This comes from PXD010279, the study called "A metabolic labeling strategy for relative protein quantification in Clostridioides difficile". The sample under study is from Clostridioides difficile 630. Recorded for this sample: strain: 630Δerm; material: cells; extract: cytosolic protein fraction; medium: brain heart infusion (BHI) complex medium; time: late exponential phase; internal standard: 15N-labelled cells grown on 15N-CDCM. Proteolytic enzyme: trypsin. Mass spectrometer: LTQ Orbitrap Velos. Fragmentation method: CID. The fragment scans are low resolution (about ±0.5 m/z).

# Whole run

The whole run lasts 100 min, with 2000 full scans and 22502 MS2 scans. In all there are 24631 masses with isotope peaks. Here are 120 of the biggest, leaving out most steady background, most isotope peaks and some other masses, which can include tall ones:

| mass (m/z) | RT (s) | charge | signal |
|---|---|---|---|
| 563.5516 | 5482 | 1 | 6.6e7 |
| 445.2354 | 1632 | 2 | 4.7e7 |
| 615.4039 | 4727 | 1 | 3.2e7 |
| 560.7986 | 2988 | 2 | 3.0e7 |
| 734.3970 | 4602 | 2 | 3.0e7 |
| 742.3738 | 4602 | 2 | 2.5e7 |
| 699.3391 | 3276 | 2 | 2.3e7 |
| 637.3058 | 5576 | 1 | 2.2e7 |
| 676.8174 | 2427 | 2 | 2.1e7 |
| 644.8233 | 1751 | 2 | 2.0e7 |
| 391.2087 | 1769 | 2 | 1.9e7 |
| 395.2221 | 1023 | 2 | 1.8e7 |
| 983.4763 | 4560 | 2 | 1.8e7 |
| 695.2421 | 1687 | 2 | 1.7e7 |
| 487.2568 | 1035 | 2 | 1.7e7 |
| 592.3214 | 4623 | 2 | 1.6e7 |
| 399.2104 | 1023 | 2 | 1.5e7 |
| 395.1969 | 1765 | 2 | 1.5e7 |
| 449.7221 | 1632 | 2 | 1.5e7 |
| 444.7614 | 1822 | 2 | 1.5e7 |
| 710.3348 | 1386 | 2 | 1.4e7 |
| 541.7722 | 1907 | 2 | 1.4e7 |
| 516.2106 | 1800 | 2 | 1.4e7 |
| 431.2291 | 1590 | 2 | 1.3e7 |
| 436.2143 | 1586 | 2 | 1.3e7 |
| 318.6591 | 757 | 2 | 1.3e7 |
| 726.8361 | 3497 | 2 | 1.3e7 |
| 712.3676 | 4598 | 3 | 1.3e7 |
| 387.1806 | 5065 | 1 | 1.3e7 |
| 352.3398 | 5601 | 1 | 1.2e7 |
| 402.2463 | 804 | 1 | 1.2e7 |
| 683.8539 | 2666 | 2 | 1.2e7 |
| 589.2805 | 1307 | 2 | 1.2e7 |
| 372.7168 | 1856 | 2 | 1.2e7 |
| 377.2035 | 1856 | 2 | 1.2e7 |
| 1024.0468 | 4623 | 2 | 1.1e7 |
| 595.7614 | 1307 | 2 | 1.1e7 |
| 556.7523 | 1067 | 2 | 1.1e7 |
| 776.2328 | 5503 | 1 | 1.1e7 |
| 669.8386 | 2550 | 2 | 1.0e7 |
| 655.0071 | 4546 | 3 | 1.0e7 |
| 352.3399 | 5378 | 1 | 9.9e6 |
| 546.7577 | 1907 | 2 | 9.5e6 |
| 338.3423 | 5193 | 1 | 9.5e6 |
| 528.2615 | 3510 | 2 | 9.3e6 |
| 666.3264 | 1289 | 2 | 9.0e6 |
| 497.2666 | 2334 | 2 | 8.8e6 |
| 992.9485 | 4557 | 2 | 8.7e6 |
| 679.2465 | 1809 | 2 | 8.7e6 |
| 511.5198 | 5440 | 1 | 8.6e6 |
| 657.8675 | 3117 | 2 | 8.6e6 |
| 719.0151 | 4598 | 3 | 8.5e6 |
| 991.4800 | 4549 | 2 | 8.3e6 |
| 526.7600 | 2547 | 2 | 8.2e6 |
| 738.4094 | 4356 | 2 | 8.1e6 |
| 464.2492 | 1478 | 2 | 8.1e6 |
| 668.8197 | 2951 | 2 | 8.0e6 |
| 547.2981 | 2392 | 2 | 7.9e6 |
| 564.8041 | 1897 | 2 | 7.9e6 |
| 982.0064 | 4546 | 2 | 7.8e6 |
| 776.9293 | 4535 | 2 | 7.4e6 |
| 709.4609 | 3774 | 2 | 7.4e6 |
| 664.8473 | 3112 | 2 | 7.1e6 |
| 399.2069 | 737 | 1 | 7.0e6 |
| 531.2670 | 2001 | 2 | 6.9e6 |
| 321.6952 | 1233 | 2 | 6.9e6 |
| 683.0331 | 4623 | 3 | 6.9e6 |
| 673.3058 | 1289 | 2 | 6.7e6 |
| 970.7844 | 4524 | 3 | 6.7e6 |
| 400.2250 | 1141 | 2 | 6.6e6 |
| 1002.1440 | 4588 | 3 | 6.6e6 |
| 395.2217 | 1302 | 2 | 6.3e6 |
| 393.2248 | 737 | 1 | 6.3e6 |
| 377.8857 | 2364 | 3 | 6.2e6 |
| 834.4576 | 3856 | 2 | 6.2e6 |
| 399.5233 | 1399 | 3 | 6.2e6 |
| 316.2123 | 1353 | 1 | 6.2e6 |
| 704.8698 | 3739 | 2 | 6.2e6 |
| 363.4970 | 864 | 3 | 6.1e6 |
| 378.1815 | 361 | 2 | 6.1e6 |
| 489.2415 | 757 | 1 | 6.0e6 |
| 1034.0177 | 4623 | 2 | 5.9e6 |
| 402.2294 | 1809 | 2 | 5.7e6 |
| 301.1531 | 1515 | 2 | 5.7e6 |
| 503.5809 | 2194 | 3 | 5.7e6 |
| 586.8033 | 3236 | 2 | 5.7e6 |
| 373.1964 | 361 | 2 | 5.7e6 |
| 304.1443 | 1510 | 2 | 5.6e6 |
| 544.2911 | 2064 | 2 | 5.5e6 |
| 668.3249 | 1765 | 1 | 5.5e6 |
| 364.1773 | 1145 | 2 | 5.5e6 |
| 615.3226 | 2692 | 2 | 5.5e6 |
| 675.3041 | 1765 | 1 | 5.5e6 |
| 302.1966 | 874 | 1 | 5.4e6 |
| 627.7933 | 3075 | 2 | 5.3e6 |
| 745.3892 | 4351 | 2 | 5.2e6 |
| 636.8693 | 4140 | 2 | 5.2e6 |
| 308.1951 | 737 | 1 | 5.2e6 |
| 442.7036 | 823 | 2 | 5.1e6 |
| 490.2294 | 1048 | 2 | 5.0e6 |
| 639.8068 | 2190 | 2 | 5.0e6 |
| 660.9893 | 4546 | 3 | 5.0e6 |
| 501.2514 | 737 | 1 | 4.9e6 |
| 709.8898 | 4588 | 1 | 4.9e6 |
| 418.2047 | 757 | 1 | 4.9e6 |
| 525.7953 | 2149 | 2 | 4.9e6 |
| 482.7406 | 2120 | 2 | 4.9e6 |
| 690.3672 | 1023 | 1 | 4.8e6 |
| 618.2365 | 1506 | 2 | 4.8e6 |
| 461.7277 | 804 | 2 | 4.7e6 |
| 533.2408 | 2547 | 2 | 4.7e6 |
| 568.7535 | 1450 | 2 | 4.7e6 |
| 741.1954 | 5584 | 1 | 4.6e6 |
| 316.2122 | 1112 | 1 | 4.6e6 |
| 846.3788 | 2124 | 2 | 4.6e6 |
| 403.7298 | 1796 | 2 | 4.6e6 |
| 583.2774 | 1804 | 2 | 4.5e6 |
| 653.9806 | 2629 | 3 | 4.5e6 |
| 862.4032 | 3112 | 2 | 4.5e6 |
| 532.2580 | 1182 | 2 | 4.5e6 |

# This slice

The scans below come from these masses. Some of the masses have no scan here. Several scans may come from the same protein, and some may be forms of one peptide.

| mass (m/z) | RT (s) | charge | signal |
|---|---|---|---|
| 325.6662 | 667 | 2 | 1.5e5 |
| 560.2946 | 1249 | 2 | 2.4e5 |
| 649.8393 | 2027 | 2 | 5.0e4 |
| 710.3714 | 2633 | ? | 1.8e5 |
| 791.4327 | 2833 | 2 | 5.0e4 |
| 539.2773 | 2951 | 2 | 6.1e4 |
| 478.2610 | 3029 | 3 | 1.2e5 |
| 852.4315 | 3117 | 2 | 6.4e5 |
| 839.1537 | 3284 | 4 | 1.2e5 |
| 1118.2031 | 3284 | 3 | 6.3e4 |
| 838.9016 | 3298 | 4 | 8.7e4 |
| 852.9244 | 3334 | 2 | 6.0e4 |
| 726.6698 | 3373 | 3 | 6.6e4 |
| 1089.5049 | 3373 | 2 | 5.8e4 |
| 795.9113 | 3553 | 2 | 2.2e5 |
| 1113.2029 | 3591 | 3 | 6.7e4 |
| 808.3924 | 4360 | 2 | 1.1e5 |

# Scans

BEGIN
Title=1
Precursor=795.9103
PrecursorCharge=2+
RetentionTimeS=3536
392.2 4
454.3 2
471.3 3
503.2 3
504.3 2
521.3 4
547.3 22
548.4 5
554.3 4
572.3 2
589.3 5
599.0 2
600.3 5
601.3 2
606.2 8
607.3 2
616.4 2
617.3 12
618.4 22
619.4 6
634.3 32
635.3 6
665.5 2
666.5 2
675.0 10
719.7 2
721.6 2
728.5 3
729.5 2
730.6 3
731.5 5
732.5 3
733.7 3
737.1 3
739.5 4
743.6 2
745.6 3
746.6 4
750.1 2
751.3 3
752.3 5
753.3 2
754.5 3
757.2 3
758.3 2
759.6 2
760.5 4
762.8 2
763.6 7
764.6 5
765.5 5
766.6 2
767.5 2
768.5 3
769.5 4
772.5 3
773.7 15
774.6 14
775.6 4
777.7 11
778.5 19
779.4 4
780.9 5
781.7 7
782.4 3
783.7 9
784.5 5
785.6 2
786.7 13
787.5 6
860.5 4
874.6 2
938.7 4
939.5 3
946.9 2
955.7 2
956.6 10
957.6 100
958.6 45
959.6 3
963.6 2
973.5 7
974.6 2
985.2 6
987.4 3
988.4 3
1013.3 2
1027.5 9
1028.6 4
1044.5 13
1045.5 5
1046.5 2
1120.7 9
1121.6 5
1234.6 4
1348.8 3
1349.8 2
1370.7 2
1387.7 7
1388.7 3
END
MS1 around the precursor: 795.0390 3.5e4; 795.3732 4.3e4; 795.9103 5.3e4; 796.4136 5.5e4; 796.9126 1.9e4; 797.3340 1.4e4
Labelled peaks:
- 547.3: y5
- 618.4: y6 +A
- 957.6: y9 +PEI
- 1120.7: y10 +Y
- 1234.6: y11 +N
- 675.0: y12++ +N
- 471.3: b4
- 634.3: b5 +Y
- 973.5: b8 +PEI
- 1044.5: b9 +A
- 1387.7: b12 +PFV
- 616.4: b5-H2O
- 617.3: b5-NH3
- 956.6: b8-NH3
- 1027.5: b9-NH3
- 1370.7: b12-NH3
- 548.4: y5 iso1
- 619.4: y6 iso1
- 635.3: b5 iso1
- 958.6: y9 iso1
- 974.6: b8 iso1
- 1028.6: b9-NH3 iso1
- 1045.5: b9 iso1
- 1121.6: y10 iso1
- 1388.7: b12 iso1
Top hit: IENNYPEIAPFVGK
Assignment confidence: 0.99
Lower-ranked matches: none
Source protein: Glycine reductase complex component C subunit beta (Protein PC beta) (grdC, Q185M4)

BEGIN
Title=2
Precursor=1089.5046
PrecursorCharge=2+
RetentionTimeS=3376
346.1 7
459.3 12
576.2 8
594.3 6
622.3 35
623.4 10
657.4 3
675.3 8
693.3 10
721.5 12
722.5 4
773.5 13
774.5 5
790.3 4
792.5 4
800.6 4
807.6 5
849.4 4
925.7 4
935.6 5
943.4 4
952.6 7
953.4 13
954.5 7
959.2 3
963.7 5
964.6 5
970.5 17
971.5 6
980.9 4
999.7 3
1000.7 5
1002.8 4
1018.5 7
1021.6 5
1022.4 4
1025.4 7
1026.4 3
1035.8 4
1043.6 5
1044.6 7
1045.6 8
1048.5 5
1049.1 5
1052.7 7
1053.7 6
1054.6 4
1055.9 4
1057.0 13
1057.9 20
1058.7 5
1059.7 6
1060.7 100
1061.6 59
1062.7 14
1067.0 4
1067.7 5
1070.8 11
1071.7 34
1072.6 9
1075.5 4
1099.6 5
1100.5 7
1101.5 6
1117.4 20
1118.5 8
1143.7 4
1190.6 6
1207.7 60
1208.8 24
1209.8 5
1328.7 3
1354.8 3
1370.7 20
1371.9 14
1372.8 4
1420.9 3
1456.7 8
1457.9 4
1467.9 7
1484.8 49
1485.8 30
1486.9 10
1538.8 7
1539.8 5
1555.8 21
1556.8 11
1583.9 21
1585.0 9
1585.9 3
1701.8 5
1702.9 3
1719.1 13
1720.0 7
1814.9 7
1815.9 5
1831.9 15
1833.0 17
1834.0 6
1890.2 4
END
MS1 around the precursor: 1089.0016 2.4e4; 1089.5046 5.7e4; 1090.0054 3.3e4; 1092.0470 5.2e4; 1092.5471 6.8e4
Labelled peaks:
- 459.3: y4
- 622.3: y5 +Y
- 721.5: y6 +V
- 849.4: y7 +Q
- 1060.7: y9 +PN
- 1207.7: y10 +M(+15.99)
- 1370.7: y11 +Y
- 1484.8: y12 +N
- 1583.9: y13 +V
- 792.5: y13++
- 1045.6: y17++
- 594.3: b5
- 693.3: b6 +V
- 970.5: b8 +NY
- 1117.4: b9 +M(+15.99)
- 1328.7: b11 +PN
- 1456.7: b12 +Q
- 1555.8: b13 +V
- 1831.9: b15 +YI
- 1043.6: y9-NH3
- 1190.6: y10-NH3
- 576.2: b5-H2O
- 675.3: b6-H2O
- 790.3: b7-NH3
- 952.6: b8-H2O
- 953.4: b8-NH3
- 1099.6: b9-H2O
- 1100.5: b9-NH3
- 1538.8: b13-NH3
- 1701.8: b14-NH3
- 1814.9: b15-NH3
- 623.4: y5 iso1
- 722.5: y6 iso1
- 954.5: b8-NH3 iso1
- 971.5: b8 iso1
- 1061.6: y9 iso1
- 1101.5: b9-NH3 iso1
- 1118.5: b9 iso1
- 1208.8: y10 iso1
- 1371.9: y11 iso1
- 1457.9: b12 iso1
- 1485.8: y12 iso1
- 1539.8: b13-NH3 iso1
- 1556.8: b13 iso1
- 1585.0: y13 iso1
- 1702.9: b14-NH3 iso1
- 1815.9: b15-NH3 iso1
- 1833.0: b15 iso1
Top hit: SYEDVVNYM(+15.99)PNQVYIGNR isolated at M+1
Assignment confidence: 0.99
Lower-ranked matches: none
Source protein: Glycine reductase complex component C subunit beta (Protein PC beta) (grdC, Q185M4)

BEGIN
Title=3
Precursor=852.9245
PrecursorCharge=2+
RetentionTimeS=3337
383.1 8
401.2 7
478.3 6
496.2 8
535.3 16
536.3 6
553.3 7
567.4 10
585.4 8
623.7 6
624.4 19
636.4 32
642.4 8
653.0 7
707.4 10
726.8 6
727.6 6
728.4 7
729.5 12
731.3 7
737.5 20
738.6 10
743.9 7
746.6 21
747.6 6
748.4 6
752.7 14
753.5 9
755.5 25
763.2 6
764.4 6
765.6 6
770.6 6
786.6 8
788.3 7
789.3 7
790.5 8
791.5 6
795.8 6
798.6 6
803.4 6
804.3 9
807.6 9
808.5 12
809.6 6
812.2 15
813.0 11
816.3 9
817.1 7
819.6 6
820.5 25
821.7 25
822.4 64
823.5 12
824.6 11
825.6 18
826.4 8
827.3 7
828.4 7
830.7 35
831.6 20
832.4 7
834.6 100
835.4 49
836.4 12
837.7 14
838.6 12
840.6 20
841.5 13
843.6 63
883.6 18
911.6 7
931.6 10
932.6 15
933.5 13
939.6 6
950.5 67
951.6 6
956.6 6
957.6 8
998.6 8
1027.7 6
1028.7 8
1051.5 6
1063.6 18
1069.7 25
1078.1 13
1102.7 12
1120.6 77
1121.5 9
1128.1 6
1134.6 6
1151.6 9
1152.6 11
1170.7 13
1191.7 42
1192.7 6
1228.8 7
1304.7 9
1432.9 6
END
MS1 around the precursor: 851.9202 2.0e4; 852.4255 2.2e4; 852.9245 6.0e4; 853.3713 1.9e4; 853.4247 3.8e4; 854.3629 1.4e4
Labelled peaks:
- 478.3: y4
- 535.3: y5 +G
- 636.4: y6 +T
- 707.4: y7 +A
- 822.4: y8 +N(+0.98)
- 950.5: y9 +Q
- 1063.6: y10 +L
- 1120.6: y11 +G
- 1191.7: y12 +A
- 1304.7: y13 +I
- 653.0: y13++
- 401.2: b4
- 585.4: b6 +IA
- 642.4: b7 +G
- 755.5: b8 +L
- 883.6: b9 +Q
- 998.6: b10 +N(+0.98)
- 1069.7: b11 +A
- 1170.7: b12 +T
- 567.4: b6-H2O
- 624.4: b7-H2O
- 737.5: b8-H2O
- 1152.6: b12-H2O
- 843.6: precursor-H2O++
- 536.3: y5 iso1
- 738.6: b8-H2O iso1
- 823.5: y8 iso1
- 951.6: y9 iso1
- 1121.5: y11 iso1
- 1192.7: y12 iso1
Top hit: SIAEIAGLQN(+0.98)ATGSDTR
Assignment confidence: 0.98
Lower-ranked matches: none
Source protein: Glycine reductase complex component C subunit beta (Protein PC beta) (grdC, Q185M4)

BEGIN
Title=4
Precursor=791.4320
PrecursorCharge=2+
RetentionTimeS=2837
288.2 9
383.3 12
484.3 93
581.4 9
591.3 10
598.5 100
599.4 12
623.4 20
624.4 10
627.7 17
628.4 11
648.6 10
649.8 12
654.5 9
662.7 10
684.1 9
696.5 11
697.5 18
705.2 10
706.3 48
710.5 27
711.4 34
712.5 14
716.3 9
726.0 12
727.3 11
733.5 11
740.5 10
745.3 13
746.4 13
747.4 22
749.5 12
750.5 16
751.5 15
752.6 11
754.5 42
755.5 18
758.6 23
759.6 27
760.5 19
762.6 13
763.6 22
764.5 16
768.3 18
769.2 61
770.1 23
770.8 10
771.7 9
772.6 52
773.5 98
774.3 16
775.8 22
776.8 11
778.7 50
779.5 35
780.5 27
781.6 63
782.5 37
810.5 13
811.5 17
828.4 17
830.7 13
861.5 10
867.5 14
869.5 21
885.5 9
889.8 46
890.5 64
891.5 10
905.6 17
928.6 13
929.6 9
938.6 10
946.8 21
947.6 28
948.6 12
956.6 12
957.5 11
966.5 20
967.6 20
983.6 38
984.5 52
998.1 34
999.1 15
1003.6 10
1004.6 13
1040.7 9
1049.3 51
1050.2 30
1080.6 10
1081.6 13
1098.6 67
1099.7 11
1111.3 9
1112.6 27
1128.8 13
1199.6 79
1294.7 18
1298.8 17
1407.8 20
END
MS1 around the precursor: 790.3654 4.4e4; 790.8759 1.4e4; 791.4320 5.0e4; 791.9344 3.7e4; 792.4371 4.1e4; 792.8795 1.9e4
Labelled peaks:
- 288.2: y2 +IR
- 484.3: y4 +PV
- 598.5: y5 +N
- 697.5: y6 +V
- 754.5: y7 +G
- 869.5: y8 +D
- 983.6: y9 +N
- 1112.6: y10 +E
- 1199.6: y11 +S
- 1298.8: y12 +V
- 706.3: y13++ +L
- 383.3: b4
- 599.4: b6 +SE
- 828.4: b8 +ND
- 885.5: b9 +G
- 984.5: b10 +V
- 1098.6: b11 +N
- 1294.7: b13 +PV
- 1407.8: b14 +I
- 810.5: b8-H2O
- 867.5: b9-H2O
- 1080.6: b11-H2O
- 581.4: b6-H2O or y5-NH3
- 966.5: b10-H2O or y9-NH3
- 755.5: y7 iso1
- 1099.7: b11 iso1
Top hit: AVLVSENDGVNPVIR
Assignment confidence: 0.99
Lower-ranked matches: none
Source protein: Glycine reductase complex component C subunit beta (Protein PC beta) (grdC, Q185M4)

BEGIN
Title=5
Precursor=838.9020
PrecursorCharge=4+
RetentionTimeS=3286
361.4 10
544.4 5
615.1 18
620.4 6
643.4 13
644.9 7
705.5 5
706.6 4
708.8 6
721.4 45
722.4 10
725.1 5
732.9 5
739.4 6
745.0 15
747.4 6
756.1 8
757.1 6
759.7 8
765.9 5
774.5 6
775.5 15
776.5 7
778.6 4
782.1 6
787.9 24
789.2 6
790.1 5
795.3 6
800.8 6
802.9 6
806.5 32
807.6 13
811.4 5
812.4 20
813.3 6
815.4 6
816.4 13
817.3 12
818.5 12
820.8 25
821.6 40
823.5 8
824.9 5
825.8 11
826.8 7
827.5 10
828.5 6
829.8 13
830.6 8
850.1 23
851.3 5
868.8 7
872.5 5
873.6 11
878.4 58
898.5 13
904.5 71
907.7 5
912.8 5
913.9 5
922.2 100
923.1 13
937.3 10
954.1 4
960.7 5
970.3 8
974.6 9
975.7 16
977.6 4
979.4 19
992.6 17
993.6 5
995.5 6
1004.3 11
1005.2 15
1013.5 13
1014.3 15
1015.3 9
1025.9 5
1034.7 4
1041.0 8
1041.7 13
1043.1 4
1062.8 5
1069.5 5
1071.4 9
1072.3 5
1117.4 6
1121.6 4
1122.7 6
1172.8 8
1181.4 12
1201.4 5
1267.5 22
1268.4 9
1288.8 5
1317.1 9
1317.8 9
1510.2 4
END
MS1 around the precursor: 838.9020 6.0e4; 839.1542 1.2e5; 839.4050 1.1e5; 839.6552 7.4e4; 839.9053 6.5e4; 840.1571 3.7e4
Labelled peaks:
- 721.4: y6
- 361.4: y6++
- 1288.8: y13
- 644.9: y13++
- 759.7: y15++ +TK
- 816.4: y16++ +I
- 873.6: y17++ +D
- 922.2: y18++ +P
- 615.1: y18+++
- 979.4: y19++ +N
- 1043.1: y20++ +Q
- 745.0: y21+++ +M(+15.99)
- 787.9: y22+++ +E
- 850.1: y24+++ +SV
- 904.5: y25+++ +Y
- 937.3: y26+++ +V
- 544.4: b5
- 643.4: b6 +V
- 806.5: b7 +Y
- 1121.6: b10 +SVE
- 1267.5: b24++
- 1317.1: b25++ +V
- 974.6: b9-H2O or y9-H2O
- 992.6: y9 or b9
- 1181.4: b22++ or y22++
- 722.4: y6 iso1
- 807.6: b7 iso1
Top hit: ITDVDVYSVEM(+15.99)QNPDITKPAGAGDVPEANYK
Assignment confidence: 0.99
Lower-ranked matches: none
Source protein: Glycine reductase complex component C subunit beta (Protein PC beta) (grdC, Q185M4)

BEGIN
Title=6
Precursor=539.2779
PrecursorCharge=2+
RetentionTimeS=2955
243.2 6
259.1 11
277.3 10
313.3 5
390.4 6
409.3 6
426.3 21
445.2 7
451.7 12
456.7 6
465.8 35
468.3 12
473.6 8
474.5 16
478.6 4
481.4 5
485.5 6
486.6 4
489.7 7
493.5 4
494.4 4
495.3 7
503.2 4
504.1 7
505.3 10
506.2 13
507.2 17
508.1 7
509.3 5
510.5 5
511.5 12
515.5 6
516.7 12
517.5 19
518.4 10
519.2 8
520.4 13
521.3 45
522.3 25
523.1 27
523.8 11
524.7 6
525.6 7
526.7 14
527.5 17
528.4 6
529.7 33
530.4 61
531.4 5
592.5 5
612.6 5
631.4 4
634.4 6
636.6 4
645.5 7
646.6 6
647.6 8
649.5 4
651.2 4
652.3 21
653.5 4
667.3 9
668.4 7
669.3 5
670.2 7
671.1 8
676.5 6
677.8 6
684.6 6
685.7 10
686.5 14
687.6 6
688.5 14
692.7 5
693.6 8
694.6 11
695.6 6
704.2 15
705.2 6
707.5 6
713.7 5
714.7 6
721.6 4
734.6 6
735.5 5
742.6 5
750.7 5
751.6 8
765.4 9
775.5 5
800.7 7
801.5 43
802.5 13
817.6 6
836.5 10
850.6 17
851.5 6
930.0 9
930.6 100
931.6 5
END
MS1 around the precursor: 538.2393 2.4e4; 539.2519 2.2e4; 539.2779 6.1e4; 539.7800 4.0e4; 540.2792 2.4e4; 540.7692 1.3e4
Labelled peaks:
- 277.3: y2 +EE
- 390.4: y3 +L
- 652.3: y5 +DM(+15.99)
- 765.4: y6 +L
- 836.5: y7 +A
- 313.3: b3 +KLA
- 426.3: b4 +L
- 688.5: b6 +DM(+15.99)
- 801.5: b7 +L
- 930.6: b8 +E
- 465.8: b8++
- 634.4: y5-H2O
- 409.3: b4-NH3
- 530.4: precursor-H2O++
- 653.5: y5 iso1
- 802.5: b7 iso1
Top hit: KLALDM(+15.99)LEE
Assignment confidence: 0.98
Lower-ranked matches: none
Source protein: Glycine reductase complex component C subunit beta (Protein PC beta) (grdC, Q185M4)

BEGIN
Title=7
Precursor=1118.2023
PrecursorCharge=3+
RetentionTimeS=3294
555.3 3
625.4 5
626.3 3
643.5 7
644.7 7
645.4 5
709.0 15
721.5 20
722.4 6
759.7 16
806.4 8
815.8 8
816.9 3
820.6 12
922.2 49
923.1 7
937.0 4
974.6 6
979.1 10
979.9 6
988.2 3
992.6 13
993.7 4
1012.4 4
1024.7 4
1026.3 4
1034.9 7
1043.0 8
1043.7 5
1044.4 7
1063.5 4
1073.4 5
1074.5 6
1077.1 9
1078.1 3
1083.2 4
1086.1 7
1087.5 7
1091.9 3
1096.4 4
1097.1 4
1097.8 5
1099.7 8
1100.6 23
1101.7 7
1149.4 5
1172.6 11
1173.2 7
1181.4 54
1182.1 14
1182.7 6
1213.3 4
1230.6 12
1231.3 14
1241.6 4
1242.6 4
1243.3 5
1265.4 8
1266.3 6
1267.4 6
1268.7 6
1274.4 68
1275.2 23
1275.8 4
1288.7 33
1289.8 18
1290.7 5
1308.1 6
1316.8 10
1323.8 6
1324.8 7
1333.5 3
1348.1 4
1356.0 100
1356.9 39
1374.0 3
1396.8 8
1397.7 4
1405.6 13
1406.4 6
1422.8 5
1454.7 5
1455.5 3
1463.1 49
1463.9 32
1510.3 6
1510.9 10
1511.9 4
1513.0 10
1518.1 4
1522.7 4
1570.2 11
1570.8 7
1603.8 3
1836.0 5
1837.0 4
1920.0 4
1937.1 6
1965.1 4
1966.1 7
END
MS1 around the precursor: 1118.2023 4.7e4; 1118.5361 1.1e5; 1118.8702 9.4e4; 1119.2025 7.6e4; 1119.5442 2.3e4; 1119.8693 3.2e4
Same neutral mass as scan 5, in a different charge state and at about the same time. The peaks in common include scan 5's b6, b25++, y6, y13, y15++, y18++, y19++ and y20++.
Labelled peaks:
- 721.5: y6
- 820.6: y7 +V
- 1063.5: y10 +AGD
- 1288.7: y13 +PAG
- 709.0: y14++ +K
- 759.7: y15++ +T
- 922.2: y18++ +PDI
- 979.1: y19++ +N
- 1043.0: y20++ +Q
- 1230.6: y23++ +VEM(+15.99)
- 1274.4: y24++ +S
- 1356.0: y25++ +Y
- 1405.6: y26++ +V
- 1463.1: y27++ +D
- 1570.2: y29++ +DV
- 643.5: b6
- 1396.8: b12
- 1510.9: b13 +N
- 1836.0: b16 +PDI
- 1937.1: b17 +T
- 1316.8: b25++
- 1603.8: b30++
- 625.4: b6-H2O
- 992.6: y9 or b9
- 1181.4: y22++ or b22++
- 722.4: y6 iso1
- 1289.8: y13 iso1
- 1397.7: b12 iso1
- 1511.9: b13 iso1
- 1837.0: b16 iso1
Top hit: ITDVDVYSVEM(+15.99)QNPDITKPAGAGDVPEANYK
Assignment confidence: 0.99
Lower-ranked matches: none
Source protein: Glycine reductase complex component C subunit beta (Protein PC beta) (grdC, Q185M4)

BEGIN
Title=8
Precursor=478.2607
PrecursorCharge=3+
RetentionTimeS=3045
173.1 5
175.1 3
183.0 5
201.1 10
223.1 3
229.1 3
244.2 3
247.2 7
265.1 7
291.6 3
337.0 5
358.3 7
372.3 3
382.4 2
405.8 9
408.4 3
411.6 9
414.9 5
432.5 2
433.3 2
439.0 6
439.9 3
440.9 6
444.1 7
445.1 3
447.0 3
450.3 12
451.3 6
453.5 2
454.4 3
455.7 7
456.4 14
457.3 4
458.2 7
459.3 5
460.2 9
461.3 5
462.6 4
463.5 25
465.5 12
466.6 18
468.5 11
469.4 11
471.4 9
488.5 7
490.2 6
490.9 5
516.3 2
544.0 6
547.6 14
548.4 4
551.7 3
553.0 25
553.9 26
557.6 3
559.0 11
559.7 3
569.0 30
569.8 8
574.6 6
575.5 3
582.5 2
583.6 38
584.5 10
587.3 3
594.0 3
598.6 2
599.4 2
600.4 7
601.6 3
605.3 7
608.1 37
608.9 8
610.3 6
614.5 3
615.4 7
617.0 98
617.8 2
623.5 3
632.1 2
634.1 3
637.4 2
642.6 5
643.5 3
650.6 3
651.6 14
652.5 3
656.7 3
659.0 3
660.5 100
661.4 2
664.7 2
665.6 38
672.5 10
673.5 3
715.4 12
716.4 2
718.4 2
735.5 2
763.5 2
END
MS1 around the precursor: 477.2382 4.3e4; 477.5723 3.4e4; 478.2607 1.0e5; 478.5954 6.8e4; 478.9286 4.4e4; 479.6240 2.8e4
Labelled peaks:
- 244.2: y2 +PK
- 372.3: y3 +K
- 471.4: y4 +V
- 600.4: y5 +E
- 715.4: y6 +D
- 553.0: y9++ +EFI
- 617.0: y10++ +Q
- 411.6: y10+++
- 660.5: y11++ +S
- 201.1: b2 +LS
- 458.2: b4 +QE
- 605.3: b5 +F
- 718.4: b6 +I
- 651.6: y11-H2O++
- 601.6: y5 iso1
- 716.4: y6 iso1
Top hit: LSQEFIDEVKPK
Assignment confidence: 0.99
Lower-ranked matches: none
Source protein: Glycine reductase complex component C subunit beta (Protein PC beta) (grdC, Q185M4)

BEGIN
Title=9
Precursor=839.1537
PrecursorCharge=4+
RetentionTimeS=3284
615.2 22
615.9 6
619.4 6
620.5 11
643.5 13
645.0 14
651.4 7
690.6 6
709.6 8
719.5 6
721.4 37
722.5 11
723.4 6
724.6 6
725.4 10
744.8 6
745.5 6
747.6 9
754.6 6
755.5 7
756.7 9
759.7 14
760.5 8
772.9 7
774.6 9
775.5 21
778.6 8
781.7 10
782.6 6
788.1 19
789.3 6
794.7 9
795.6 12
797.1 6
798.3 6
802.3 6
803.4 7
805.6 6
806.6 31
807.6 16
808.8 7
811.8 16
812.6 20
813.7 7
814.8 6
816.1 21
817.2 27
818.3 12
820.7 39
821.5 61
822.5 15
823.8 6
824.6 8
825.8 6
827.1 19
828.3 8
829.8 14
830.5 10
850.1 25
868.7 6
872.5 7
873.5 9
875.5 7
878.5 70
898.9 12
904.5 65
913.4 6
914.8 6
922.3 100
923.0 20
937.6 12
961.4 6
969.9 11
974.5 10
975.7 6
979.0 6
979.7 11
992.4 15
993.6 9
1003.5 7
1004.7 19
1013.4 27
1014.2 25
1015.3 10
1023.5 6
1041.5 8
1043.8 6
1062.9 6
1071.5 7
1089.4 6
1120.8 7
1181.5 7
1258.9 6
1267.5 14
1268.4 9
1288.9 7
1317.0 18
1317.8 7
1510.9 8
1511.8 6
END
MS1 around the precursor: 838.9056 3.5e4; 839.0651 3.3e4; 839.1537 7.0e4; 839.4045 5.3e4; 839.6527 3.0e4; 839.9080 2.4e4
Labelled peaks:
- 721.4: y6
- 820.7: y7 +V
- 645.0: y13++
- 759.7: y15++ +TK
- 816.1: y16++ +I
- 873.5: y17++ +D
- 922.3: y18++ +P
- 850.1: y24+++
- 904.5: y25+++ +Y
- 643.5: b6
- 806.6: b7 +Y
- 1267.5: b24++
- 1317.0: b25++ +V
- 875.5: b8-H2O
- 974.5: b9-H2O or y9-H2O
- 992.4: y9 or b9
- 722.5: y6 iso1
- 807.6: b7 iso1
Top hit: ITDVDVYSVEM(+15.99)QNPDITKPAGAGDVPEANYK isolated at M+1
Assignment confidence: 0.85
Lower-ranked matches: ITDVDVYSVEM(+15.99)QN(+0.98)PDITKPAGAGDVPEANYK [0.05]
The extra dalton could be deamidation or an isotope peak.
Source protein: Glycine reductase complex component C subunit beta (Protein PC beta) (grdC, Q185M4)

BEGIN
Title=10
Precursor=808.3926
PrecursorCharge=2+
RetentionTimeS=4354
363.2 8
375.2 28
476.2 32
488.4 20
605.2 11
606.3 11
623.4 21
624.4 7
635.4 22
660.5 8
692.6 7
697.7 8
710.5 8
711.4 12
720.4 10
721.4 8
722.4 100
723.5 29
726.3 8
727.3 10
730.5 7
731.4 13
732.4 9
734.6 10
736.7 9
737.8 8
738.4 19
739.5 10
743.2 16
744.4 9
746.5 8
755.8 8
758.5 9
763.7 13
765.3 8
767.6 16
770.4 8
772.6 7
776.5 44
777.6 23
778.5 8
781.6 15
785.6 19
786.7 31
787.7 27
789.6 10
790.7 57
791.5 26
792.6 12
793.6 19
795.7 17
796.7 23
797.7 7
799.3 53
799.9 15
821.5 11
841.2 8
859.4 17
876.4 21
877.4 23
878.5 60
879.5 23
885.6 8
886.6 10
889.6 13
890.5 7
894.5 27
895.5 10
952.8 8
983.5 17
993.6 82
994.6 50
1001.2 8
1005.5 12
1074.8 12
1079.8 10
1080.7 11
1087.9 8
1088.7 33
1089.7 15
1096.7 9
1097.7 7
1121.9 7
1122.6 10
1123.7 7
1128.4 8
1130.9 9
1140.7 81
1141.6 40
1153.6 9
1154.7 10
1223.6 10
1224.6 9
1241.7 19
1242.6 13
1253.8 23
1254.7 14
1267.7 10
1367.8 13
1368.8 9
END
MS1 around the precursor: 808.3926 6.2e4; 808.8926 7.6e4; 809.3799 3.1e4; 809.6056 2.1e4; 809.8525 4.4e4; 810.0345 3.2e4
Labelled peaks:
- 375.2: y3 +AER
- 488.4: y4 +I
- 635.4: y5 +F
- 722.4: y6 +S
- 821.5: y7 +V
- 878.5: y8 +G
- 993.6: y9 +D
- 1140.7: y10 +F
- 1253.8: y11 +L
- 1367.8: y12 +N
- 363.2: b3 +M(+15.99)TN
- 476.2: b4 +L
- 623.4: b5 +F
- 738.4: b6 +D
- 894.5: b8 +GV
- 1241.7: b11 +SFI
- 1122.6: y10-H2O
- 720.4: b6-H2O
- 876.4: b8-H2O
- 877.4: b8-NH3
- 1223.6: b11-H2O
- 710.5: a6
- 799.3: precursor-H2O++
- 624.4: b5 iso1
- 723.5: y6 iso1
- 739.5: b6 iso1
- 879.5: y8 iso1
- 895.5: b8 iso1
- 994.6: y9 iso1
- 1141.6: y10 iso1
- 1242.6: b11 iso1
- 1254.7: y11 iso1
- 1368.8: y12 iso1
Top hit: M(+15.99)TNLFDGVSFIAER
Assignment confidence: 0.99
Lower-ranked matches: none
Source protein: Glycine reductase complex component C subunit beta (Protein PC beta) (grdC, Q185M4)

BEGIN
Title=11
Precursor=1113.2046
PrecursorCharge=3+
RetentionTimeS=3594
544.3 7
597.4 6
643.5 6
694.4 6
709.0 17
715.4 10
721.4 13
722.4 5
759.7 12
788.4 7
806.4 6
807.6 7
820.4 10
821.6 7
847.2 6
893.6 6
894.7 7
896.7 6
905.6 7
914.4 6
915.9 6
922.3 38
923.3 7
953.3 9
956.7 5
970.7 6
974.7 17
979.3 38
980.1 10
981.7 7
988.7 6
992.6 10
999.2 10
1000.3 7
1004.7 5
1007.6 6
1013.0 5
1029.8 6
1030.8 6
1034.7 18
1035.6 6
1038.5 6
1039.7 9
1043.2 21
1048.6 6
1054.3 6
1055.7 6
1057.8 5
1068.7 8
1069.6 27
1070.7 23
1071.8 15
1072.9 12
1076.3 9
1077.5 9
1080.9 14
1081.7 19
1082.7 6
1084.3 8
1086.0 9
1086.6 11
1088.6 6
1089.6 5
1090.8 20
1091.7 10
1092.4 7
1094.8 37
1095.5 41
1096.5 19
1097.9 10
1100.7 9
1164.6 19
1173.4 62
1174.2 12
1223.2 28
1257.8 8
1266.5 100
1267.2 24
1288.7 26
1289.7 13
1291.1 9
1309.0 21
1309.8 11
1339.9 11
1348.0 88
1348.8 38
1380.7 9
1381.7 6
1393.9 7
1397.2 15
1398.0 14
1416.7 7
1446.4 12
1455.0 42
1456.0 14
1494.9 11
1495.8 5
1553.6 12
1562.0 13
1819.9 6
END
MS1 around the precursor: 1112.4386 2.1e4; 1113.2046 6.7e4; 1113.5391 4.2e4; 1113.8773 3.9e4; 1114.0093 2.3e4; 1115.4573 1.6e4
Relative to scan 5, the neutral mass is about 14.99 Da lighter. Shared peaks include scan 5's b5, b7, y6, y13, y15++, y18++ and y19++.
Labelled peaks:
- 721.4: y6
- 820.4: y7 +V
- 1288.7: y13
- 1416.7: y14 +K
- 709.0: y14++
- 759.7: y15++ +T
- 922.3: y18++ +PDI
- 979.3: y19++ +N(+0.98)
- 1223.2: y23++
- 1266.5: y24++ +S
- 1348.0: y25++ +Y
- 1398.0: y26++ +V
- 1455.0: y27++ +D
- 1562.0: y29++ +DV
- 544.3: b5
- 806.4: b7 +VY
- 1380.7: b12
- 1309.0: b25++
- 1034.7: y20-H2O++
- 788.4: b7-H2O
- 992.6: y9 or b9
- 1164.6: b22-H2O++ or y22-H2O++
- 1173.4: y22++ or b22++
- 722.4: y6 iso1
- 1289.7: y13 iso1
- 1381.7: b12 iso1
Top hit: ITDVDVYSVEMQN(+0.98)PDITKPAGAGDVPEANYK
Assignment confidence: 0.50
Lower-ranked matches: ITDVDVYSVEMQNPDITKPAGAGDVPEANYK isolated at M+1 [0.30]; ITDVDVYSVEMQ(+0.98)NPDITKPAGAGDVPEANYK [0.10]
The extra dalton could be deamidation or an isotope peak.
Source protein: Glycine reductase complex component C subunit beta (Protein PC beta) (grdC, Q185M4)

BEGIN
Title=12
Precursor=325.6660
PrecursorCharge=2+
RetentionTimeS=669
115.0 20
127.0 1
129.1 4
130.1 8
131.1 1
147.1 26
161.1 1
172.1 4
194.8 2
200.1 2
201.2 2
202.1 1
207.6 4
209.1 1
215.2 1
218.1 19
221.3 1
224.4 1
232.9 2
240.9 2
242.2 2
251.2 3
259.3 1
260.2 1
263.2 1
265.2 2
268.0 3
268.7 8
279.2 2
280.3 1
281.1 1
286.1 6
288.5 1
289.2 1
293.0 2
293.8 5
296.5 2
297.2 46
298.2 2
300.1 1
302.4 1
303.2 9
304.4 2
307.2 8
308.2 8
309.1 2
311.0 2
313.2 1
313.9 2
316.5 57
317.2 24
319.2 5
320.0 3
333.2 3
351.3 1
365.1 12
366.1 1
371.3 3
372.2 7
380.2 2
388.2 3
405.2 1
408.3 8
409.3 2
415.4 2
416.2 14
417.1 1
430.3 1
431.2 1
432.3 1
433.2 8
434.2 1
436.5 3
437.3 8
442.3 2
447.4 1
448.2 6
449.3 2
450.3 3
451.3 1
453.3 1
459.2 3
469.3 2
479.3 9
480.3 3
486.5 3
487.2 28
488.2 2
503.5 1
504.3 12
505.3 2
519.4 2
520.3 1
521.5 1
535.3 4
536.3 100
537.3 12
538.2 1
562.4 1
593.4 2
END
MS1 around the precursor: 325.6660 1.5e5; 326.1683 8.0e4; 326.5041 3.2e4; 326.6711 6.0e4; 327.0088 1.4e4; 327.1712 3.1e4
Labelled peaks:
- 147.1: y1 +K
- 218.1: y2 +A
- 365.1: y3 +F
- 479.3: y4 +N
- 536.3: y5 +G
- 268.7: y5++
- 297.2: y6++ +G
- 115.0: b2 +GG
- 172.1: b3 +G
- 286.1: b4 +N
- 433.2: b5 +F
- 504.3: b6 +A
- 129.1: y1-H2O
- 130.1: y1-NH3
- 200.1: y2-H2O
- 416.2: b5-NH3
- 487.2: b6-NH3
- 316.5: precursor-H2O++
- 366.1: y3 iso1
- 417.1: b5-NH3 iso1
- 434.2: b5 iso1
- 480.3: y4 iso1
- 488.2: b6-NH3 iso1
- 505.3: b6 iso1
- 537.3: y5 iso1
Top hit: GGGNFAK
Assignment confidence: 0.99
Lower-ranked matches: none
Source protein: Glycine reductase complex component C subunit beta (Protein PC beta) (grdC, Q185M4)

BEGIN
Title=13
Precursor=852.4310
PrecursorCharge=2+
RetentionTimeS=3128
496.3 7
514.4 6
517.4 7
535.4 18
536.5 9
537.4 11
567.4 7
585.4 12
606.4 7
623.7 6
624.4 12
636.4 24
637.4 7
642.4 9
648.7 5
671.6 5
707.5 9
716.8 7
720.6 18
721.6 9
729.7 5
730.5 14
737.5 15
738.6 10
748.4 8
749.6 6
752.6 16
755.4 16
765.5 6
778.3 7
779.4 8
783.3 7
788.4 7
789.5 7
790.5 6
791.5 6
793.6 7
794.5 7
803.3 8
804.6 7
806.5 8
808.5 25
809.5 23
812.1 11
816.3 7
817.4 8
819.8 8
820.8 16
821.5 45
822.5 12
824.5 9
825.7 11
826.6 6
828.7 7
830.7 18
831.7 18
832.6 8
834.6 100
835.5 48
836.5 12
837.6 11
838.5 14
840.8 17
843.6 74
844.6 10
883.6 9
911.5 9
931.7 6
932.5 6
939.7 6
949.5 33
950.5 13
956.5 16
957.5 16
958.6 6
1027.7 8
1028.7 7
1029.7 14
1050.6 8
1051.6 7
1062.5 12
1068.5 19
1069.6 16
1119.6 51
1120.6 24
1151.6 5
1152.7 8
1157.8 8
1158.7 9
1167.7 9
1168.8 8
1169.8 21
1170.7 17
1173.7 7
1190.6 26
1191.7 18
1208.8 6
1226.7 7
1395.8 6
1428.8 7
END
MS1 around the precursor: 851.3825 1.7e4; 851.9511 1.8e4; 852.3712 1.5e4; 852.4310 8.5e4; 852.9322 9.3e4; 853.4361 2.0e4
Against scan 3, the neutral mass is about 0.99 Da lighter. Shared peaks include that scan's b6, b7, b8, b9, y5, y6 and y7.
Labelled peaks:
- 535.4: y5
- 636.4: y6 +T
- 707.5: y7 +A
- 821.5: y8 +N
- 949.5: y9 +Q
- 1062.5: y10 +L
- 1119.6: y11 +G
- 1190.6: y12 +A
- 752.6: y15++ +AEI
- 514.4: b5
- 585.4: b6 +A
- 642.4: b7 +G
- 755.4: b8 +L
- 883.6: b9 +Q
- 1068.5: b11 +NA
- 1169.8: b12 +T
- 1226.7: b13 +G
- 1428.8: b15 +SD
- 517.4: y5-H2O
- 932.5: y9-NH3
- 1173.7: y12-NH3
- 496.3: b5-H2O
- 567.4: b6-H2O
- 624.4: b7-H2O
- 737.5: b8-H2O
- 1050.6: b11-H2O
- 1151.6: b12-H2O
- 1152.7: b12-NH3
- 1208.8: b13-H2O
- 843.6: precursor-H2O++
- 637.4: y6 iso1
- 822.5: y8 iso1
- 950.5: y9 iso1
- 1069.6: b11 iso1
- 1120.6: y11 iso1
- 1170.7: b12 iso1
- 1191.7: y12 iso1
Top hit: SIAEIAGLQNATGSDTR
Assignment confidence: 0.99
Lower-ranked matches: none
Source protein: Glycine reductase complex component C subunit beta (Protein PC beta) (grdC, Q185M4)

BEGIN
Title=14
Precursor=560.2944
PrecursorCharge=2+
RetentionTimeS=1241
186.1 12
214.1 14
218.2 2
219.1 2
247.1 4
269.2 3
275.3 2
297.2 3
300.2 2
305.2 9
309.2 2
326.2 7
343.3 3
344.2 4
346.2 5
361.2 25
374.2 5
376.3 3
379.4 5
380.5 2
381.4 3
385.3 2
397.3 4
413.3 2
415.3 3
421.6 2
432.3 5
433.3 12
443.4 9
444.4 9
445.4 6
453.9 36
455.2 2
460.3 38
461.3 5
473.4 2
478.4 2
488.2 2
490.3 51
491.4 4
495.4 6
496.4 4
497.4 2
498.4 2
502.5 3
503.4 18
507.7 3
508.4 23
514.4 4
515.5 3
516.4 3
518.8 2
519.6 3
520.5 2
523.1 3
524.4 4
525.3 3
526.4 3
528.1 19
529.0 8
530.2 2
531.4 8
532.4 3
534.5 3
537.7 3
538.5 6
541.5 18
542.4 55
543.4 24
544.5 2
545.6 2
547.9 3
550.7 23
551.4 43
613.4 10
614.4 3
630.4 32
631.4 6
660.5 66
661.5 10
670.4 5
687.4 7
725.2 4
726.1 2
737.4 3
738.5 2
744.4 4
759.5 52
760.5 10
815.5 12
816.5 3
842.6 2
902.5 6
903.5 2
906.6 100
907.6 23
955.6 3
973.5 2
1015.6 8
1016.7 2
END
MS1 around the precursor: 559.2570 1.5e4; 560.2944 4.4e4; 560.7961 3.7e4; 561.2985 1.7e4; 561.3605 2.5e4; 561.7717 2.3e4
Labelled peaks:
- 218.2: y2 +AK
- 305.2: y3 +S
- 376.3: y4 +A
- 433.3: y5 +G
- 490.3: y6 +G
- 660.5: y8 +VA
- 759.5: y9 +V
- 906.6: y10 +M(+15.99)
- 453.9: y10++
- 503.4: y11++ +V
- 214.1: b2 +NV
- 361.2: b3 +M(+15.99)
- 460.3: b4 +V
- 630.4: b6 +VA
- 687.4: b7 +G
- 744.4: b8 +G
- 815.5: b9 +A
- 902.5: b10 +S
- 973.5: b11 +A
- 415.3: y5-H2O
- 343.3: b3-H2O
- 344.2: b3-NH3
- 443.4: b4-NH3
- 541.5: b5-H2O
- 613.4: b6-NH3
- 670.4: b7-NH3
- 955.6: b11-H2O
- 186.1: a2
- 432.3: a4
- 531.4: a5
- 551.4: precursor-H2O++
- 461.3: b4 iso1
- 491.4: y6 iso1
- 614.4: b6-NH3 iso1
- 631.4: b6 iso1
- 661.5: y8 iso1
- 760.5: y9 iso1
- 816.5: b9 iso1
- 903.5: b10 iso1
- 907.6: y10 iso1
Top hit: NVM(+15.99)VVAGGASAK
Assignment confidence: 0.99
Lower-ranked matches: none
Source protein: Glycine reductase complex component C subunit beta (Protein PC beta) (grdC, Q185M4)

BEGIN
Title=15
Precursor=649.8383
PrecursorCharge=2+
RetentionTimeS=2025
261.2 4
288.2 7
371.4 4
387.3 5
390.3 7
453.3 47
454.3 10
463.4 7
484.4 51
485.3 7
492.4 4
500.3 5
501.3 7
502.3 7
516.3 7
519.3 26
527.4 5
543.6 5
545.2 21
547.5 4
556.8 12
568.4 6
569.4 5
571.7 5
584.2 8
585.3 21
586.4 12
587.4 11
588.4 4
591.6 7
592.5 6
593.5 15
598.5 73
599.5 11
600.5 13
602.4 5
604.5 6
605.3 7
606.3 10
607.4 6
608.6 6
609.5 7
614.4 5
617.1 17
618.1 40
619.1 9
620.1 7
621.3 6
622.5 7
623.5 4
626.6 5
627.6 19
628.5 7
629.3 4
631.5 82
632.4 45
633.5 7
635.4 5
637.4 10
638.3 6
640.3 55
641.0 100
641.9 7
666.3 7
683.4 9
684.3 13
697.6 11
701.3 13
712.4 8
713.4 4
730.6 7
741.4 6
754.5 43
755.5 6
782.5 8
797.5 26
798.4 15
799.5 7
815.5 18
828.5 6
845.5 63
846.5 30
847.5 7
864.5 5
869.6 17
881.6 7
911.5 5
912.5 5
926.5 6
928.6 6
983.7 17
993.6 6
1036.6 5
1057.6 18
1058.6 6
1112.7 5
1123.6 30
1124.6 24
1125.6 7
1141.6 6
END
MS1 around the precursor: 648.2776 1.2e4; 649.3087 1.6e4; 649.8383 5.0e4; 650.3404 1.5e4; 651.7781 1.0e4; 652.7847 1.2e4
Against scan 4, this peptide measures about 283.19 Da lighter. Recurring here: scan 4's y4, y5, y6, y7, y8, y9 and y10. Shifted by that mass: scan 4's b8 to 545.2 (b5 here), b9 to 602.4 (b6 here), b10 to 701.3 (b7 here), b11 to 815.5 (b8 here).
Labelled peaks:
- 387.3: y3 +VIR
- 484.4: y4 +P
- 598.5: y5 +N
- 697.6: y6 +V
- 754.5: y7 +G
- 869.6: y8 +D
- 983.7: y9 +N
- 1112.7: y10 +E
- 600.5: y11++ +S
- 545.2: b5
- 602.4: b6 +G
- 701.3: b7 +V
- 815.5: b8 +N
- 912.5: b9 +P
- 527.4: b5-H2O
- 585.3: b6-NH3
- 683.4: b7-H2O
- 684.3: b7-NH3
- 797.5: b8-H2O
- 993.6: b10-H2O
- 641.0: precursor-H2O++
- 485.3: y4 iso1
- 599.5: y5 iso1
- 755.5: y7 iso1
Top hit: VSENDGVNPVIR
Assignment confidence: 0.99
Lower-ranked matches: none
Source protein: Glycine reductase complex component C subunit beta (Protein PC beta) (grdC, Q185M4)

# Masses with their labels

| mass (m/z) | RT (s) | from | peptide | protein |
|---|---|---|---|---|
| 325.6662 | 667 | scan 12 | GGGNFAK | grdC |
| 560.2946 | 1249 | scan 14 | NVM(+15.99)VVAGGASAK | grdC |
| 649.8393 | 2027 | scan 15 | VSENDGVNPVIR | grdC |
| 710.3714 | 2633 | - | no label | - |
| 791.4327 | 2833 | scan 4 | AVLVSENDGVNPVIR | grdC |
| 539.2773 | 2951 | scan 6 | KLALDM(+15.99)LEE | grdC |
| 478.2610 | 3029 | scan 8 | LSQEFIDEVKPK | grdC |
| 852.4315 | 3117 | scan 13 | SIAEIAGLQNATGSDTR | grdC |
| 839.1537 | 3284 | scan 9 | ITDVDVYSVEM(+15.99)QNPDITKPAGAGDVPEANYK isolated at M+1 | grdC |
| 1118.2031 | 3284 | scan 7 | ITDVDVYSVEM(+15.99)QNPDITKPAGAGDVPEANYK | grdC |
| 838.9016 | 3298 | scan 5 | ITDVDVYSVEM(+15.99)QNPDITKPAGAGDVPEANYK | grdC |
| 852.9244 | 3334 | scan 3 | SIAEIAGLQN(+0.98)ATGSDTR | grdC |
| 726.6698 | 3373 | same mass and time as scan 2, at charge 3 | SYEDVVNYM(+15.99)PNQVYIGNR isolated at M+1 | grdC |
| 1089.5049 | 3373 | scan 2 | SYEDVVNYM(+15.99)PNQVYIGNR isolated at M+1 | grdC |
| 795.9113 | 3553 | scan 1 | IENNYPEIAPFVGK | grdC |
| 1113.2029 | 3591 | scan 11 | ITDVDVYSVEMQN(+0.98)PDITKPAGAGDVPEANYK (uncertain) | grdC |
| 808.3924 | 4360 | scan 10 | M(+15.99)TNLFDGVSFIAER | grdC |

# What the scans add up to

- Scans 1, 2, 3, 4, 5, 6, 7, 8, 9, 10, 11, 12, 13, 14 and 15: 11 peptides of Glycine reductase complex component C subunit beta (Protein PC beta) (grdC, Q185M4). These scans cover residues 49-66, 115-140, 232-255, 279-290, 314-328, 362-392, 463-476 and 502-510 of its 510 residues.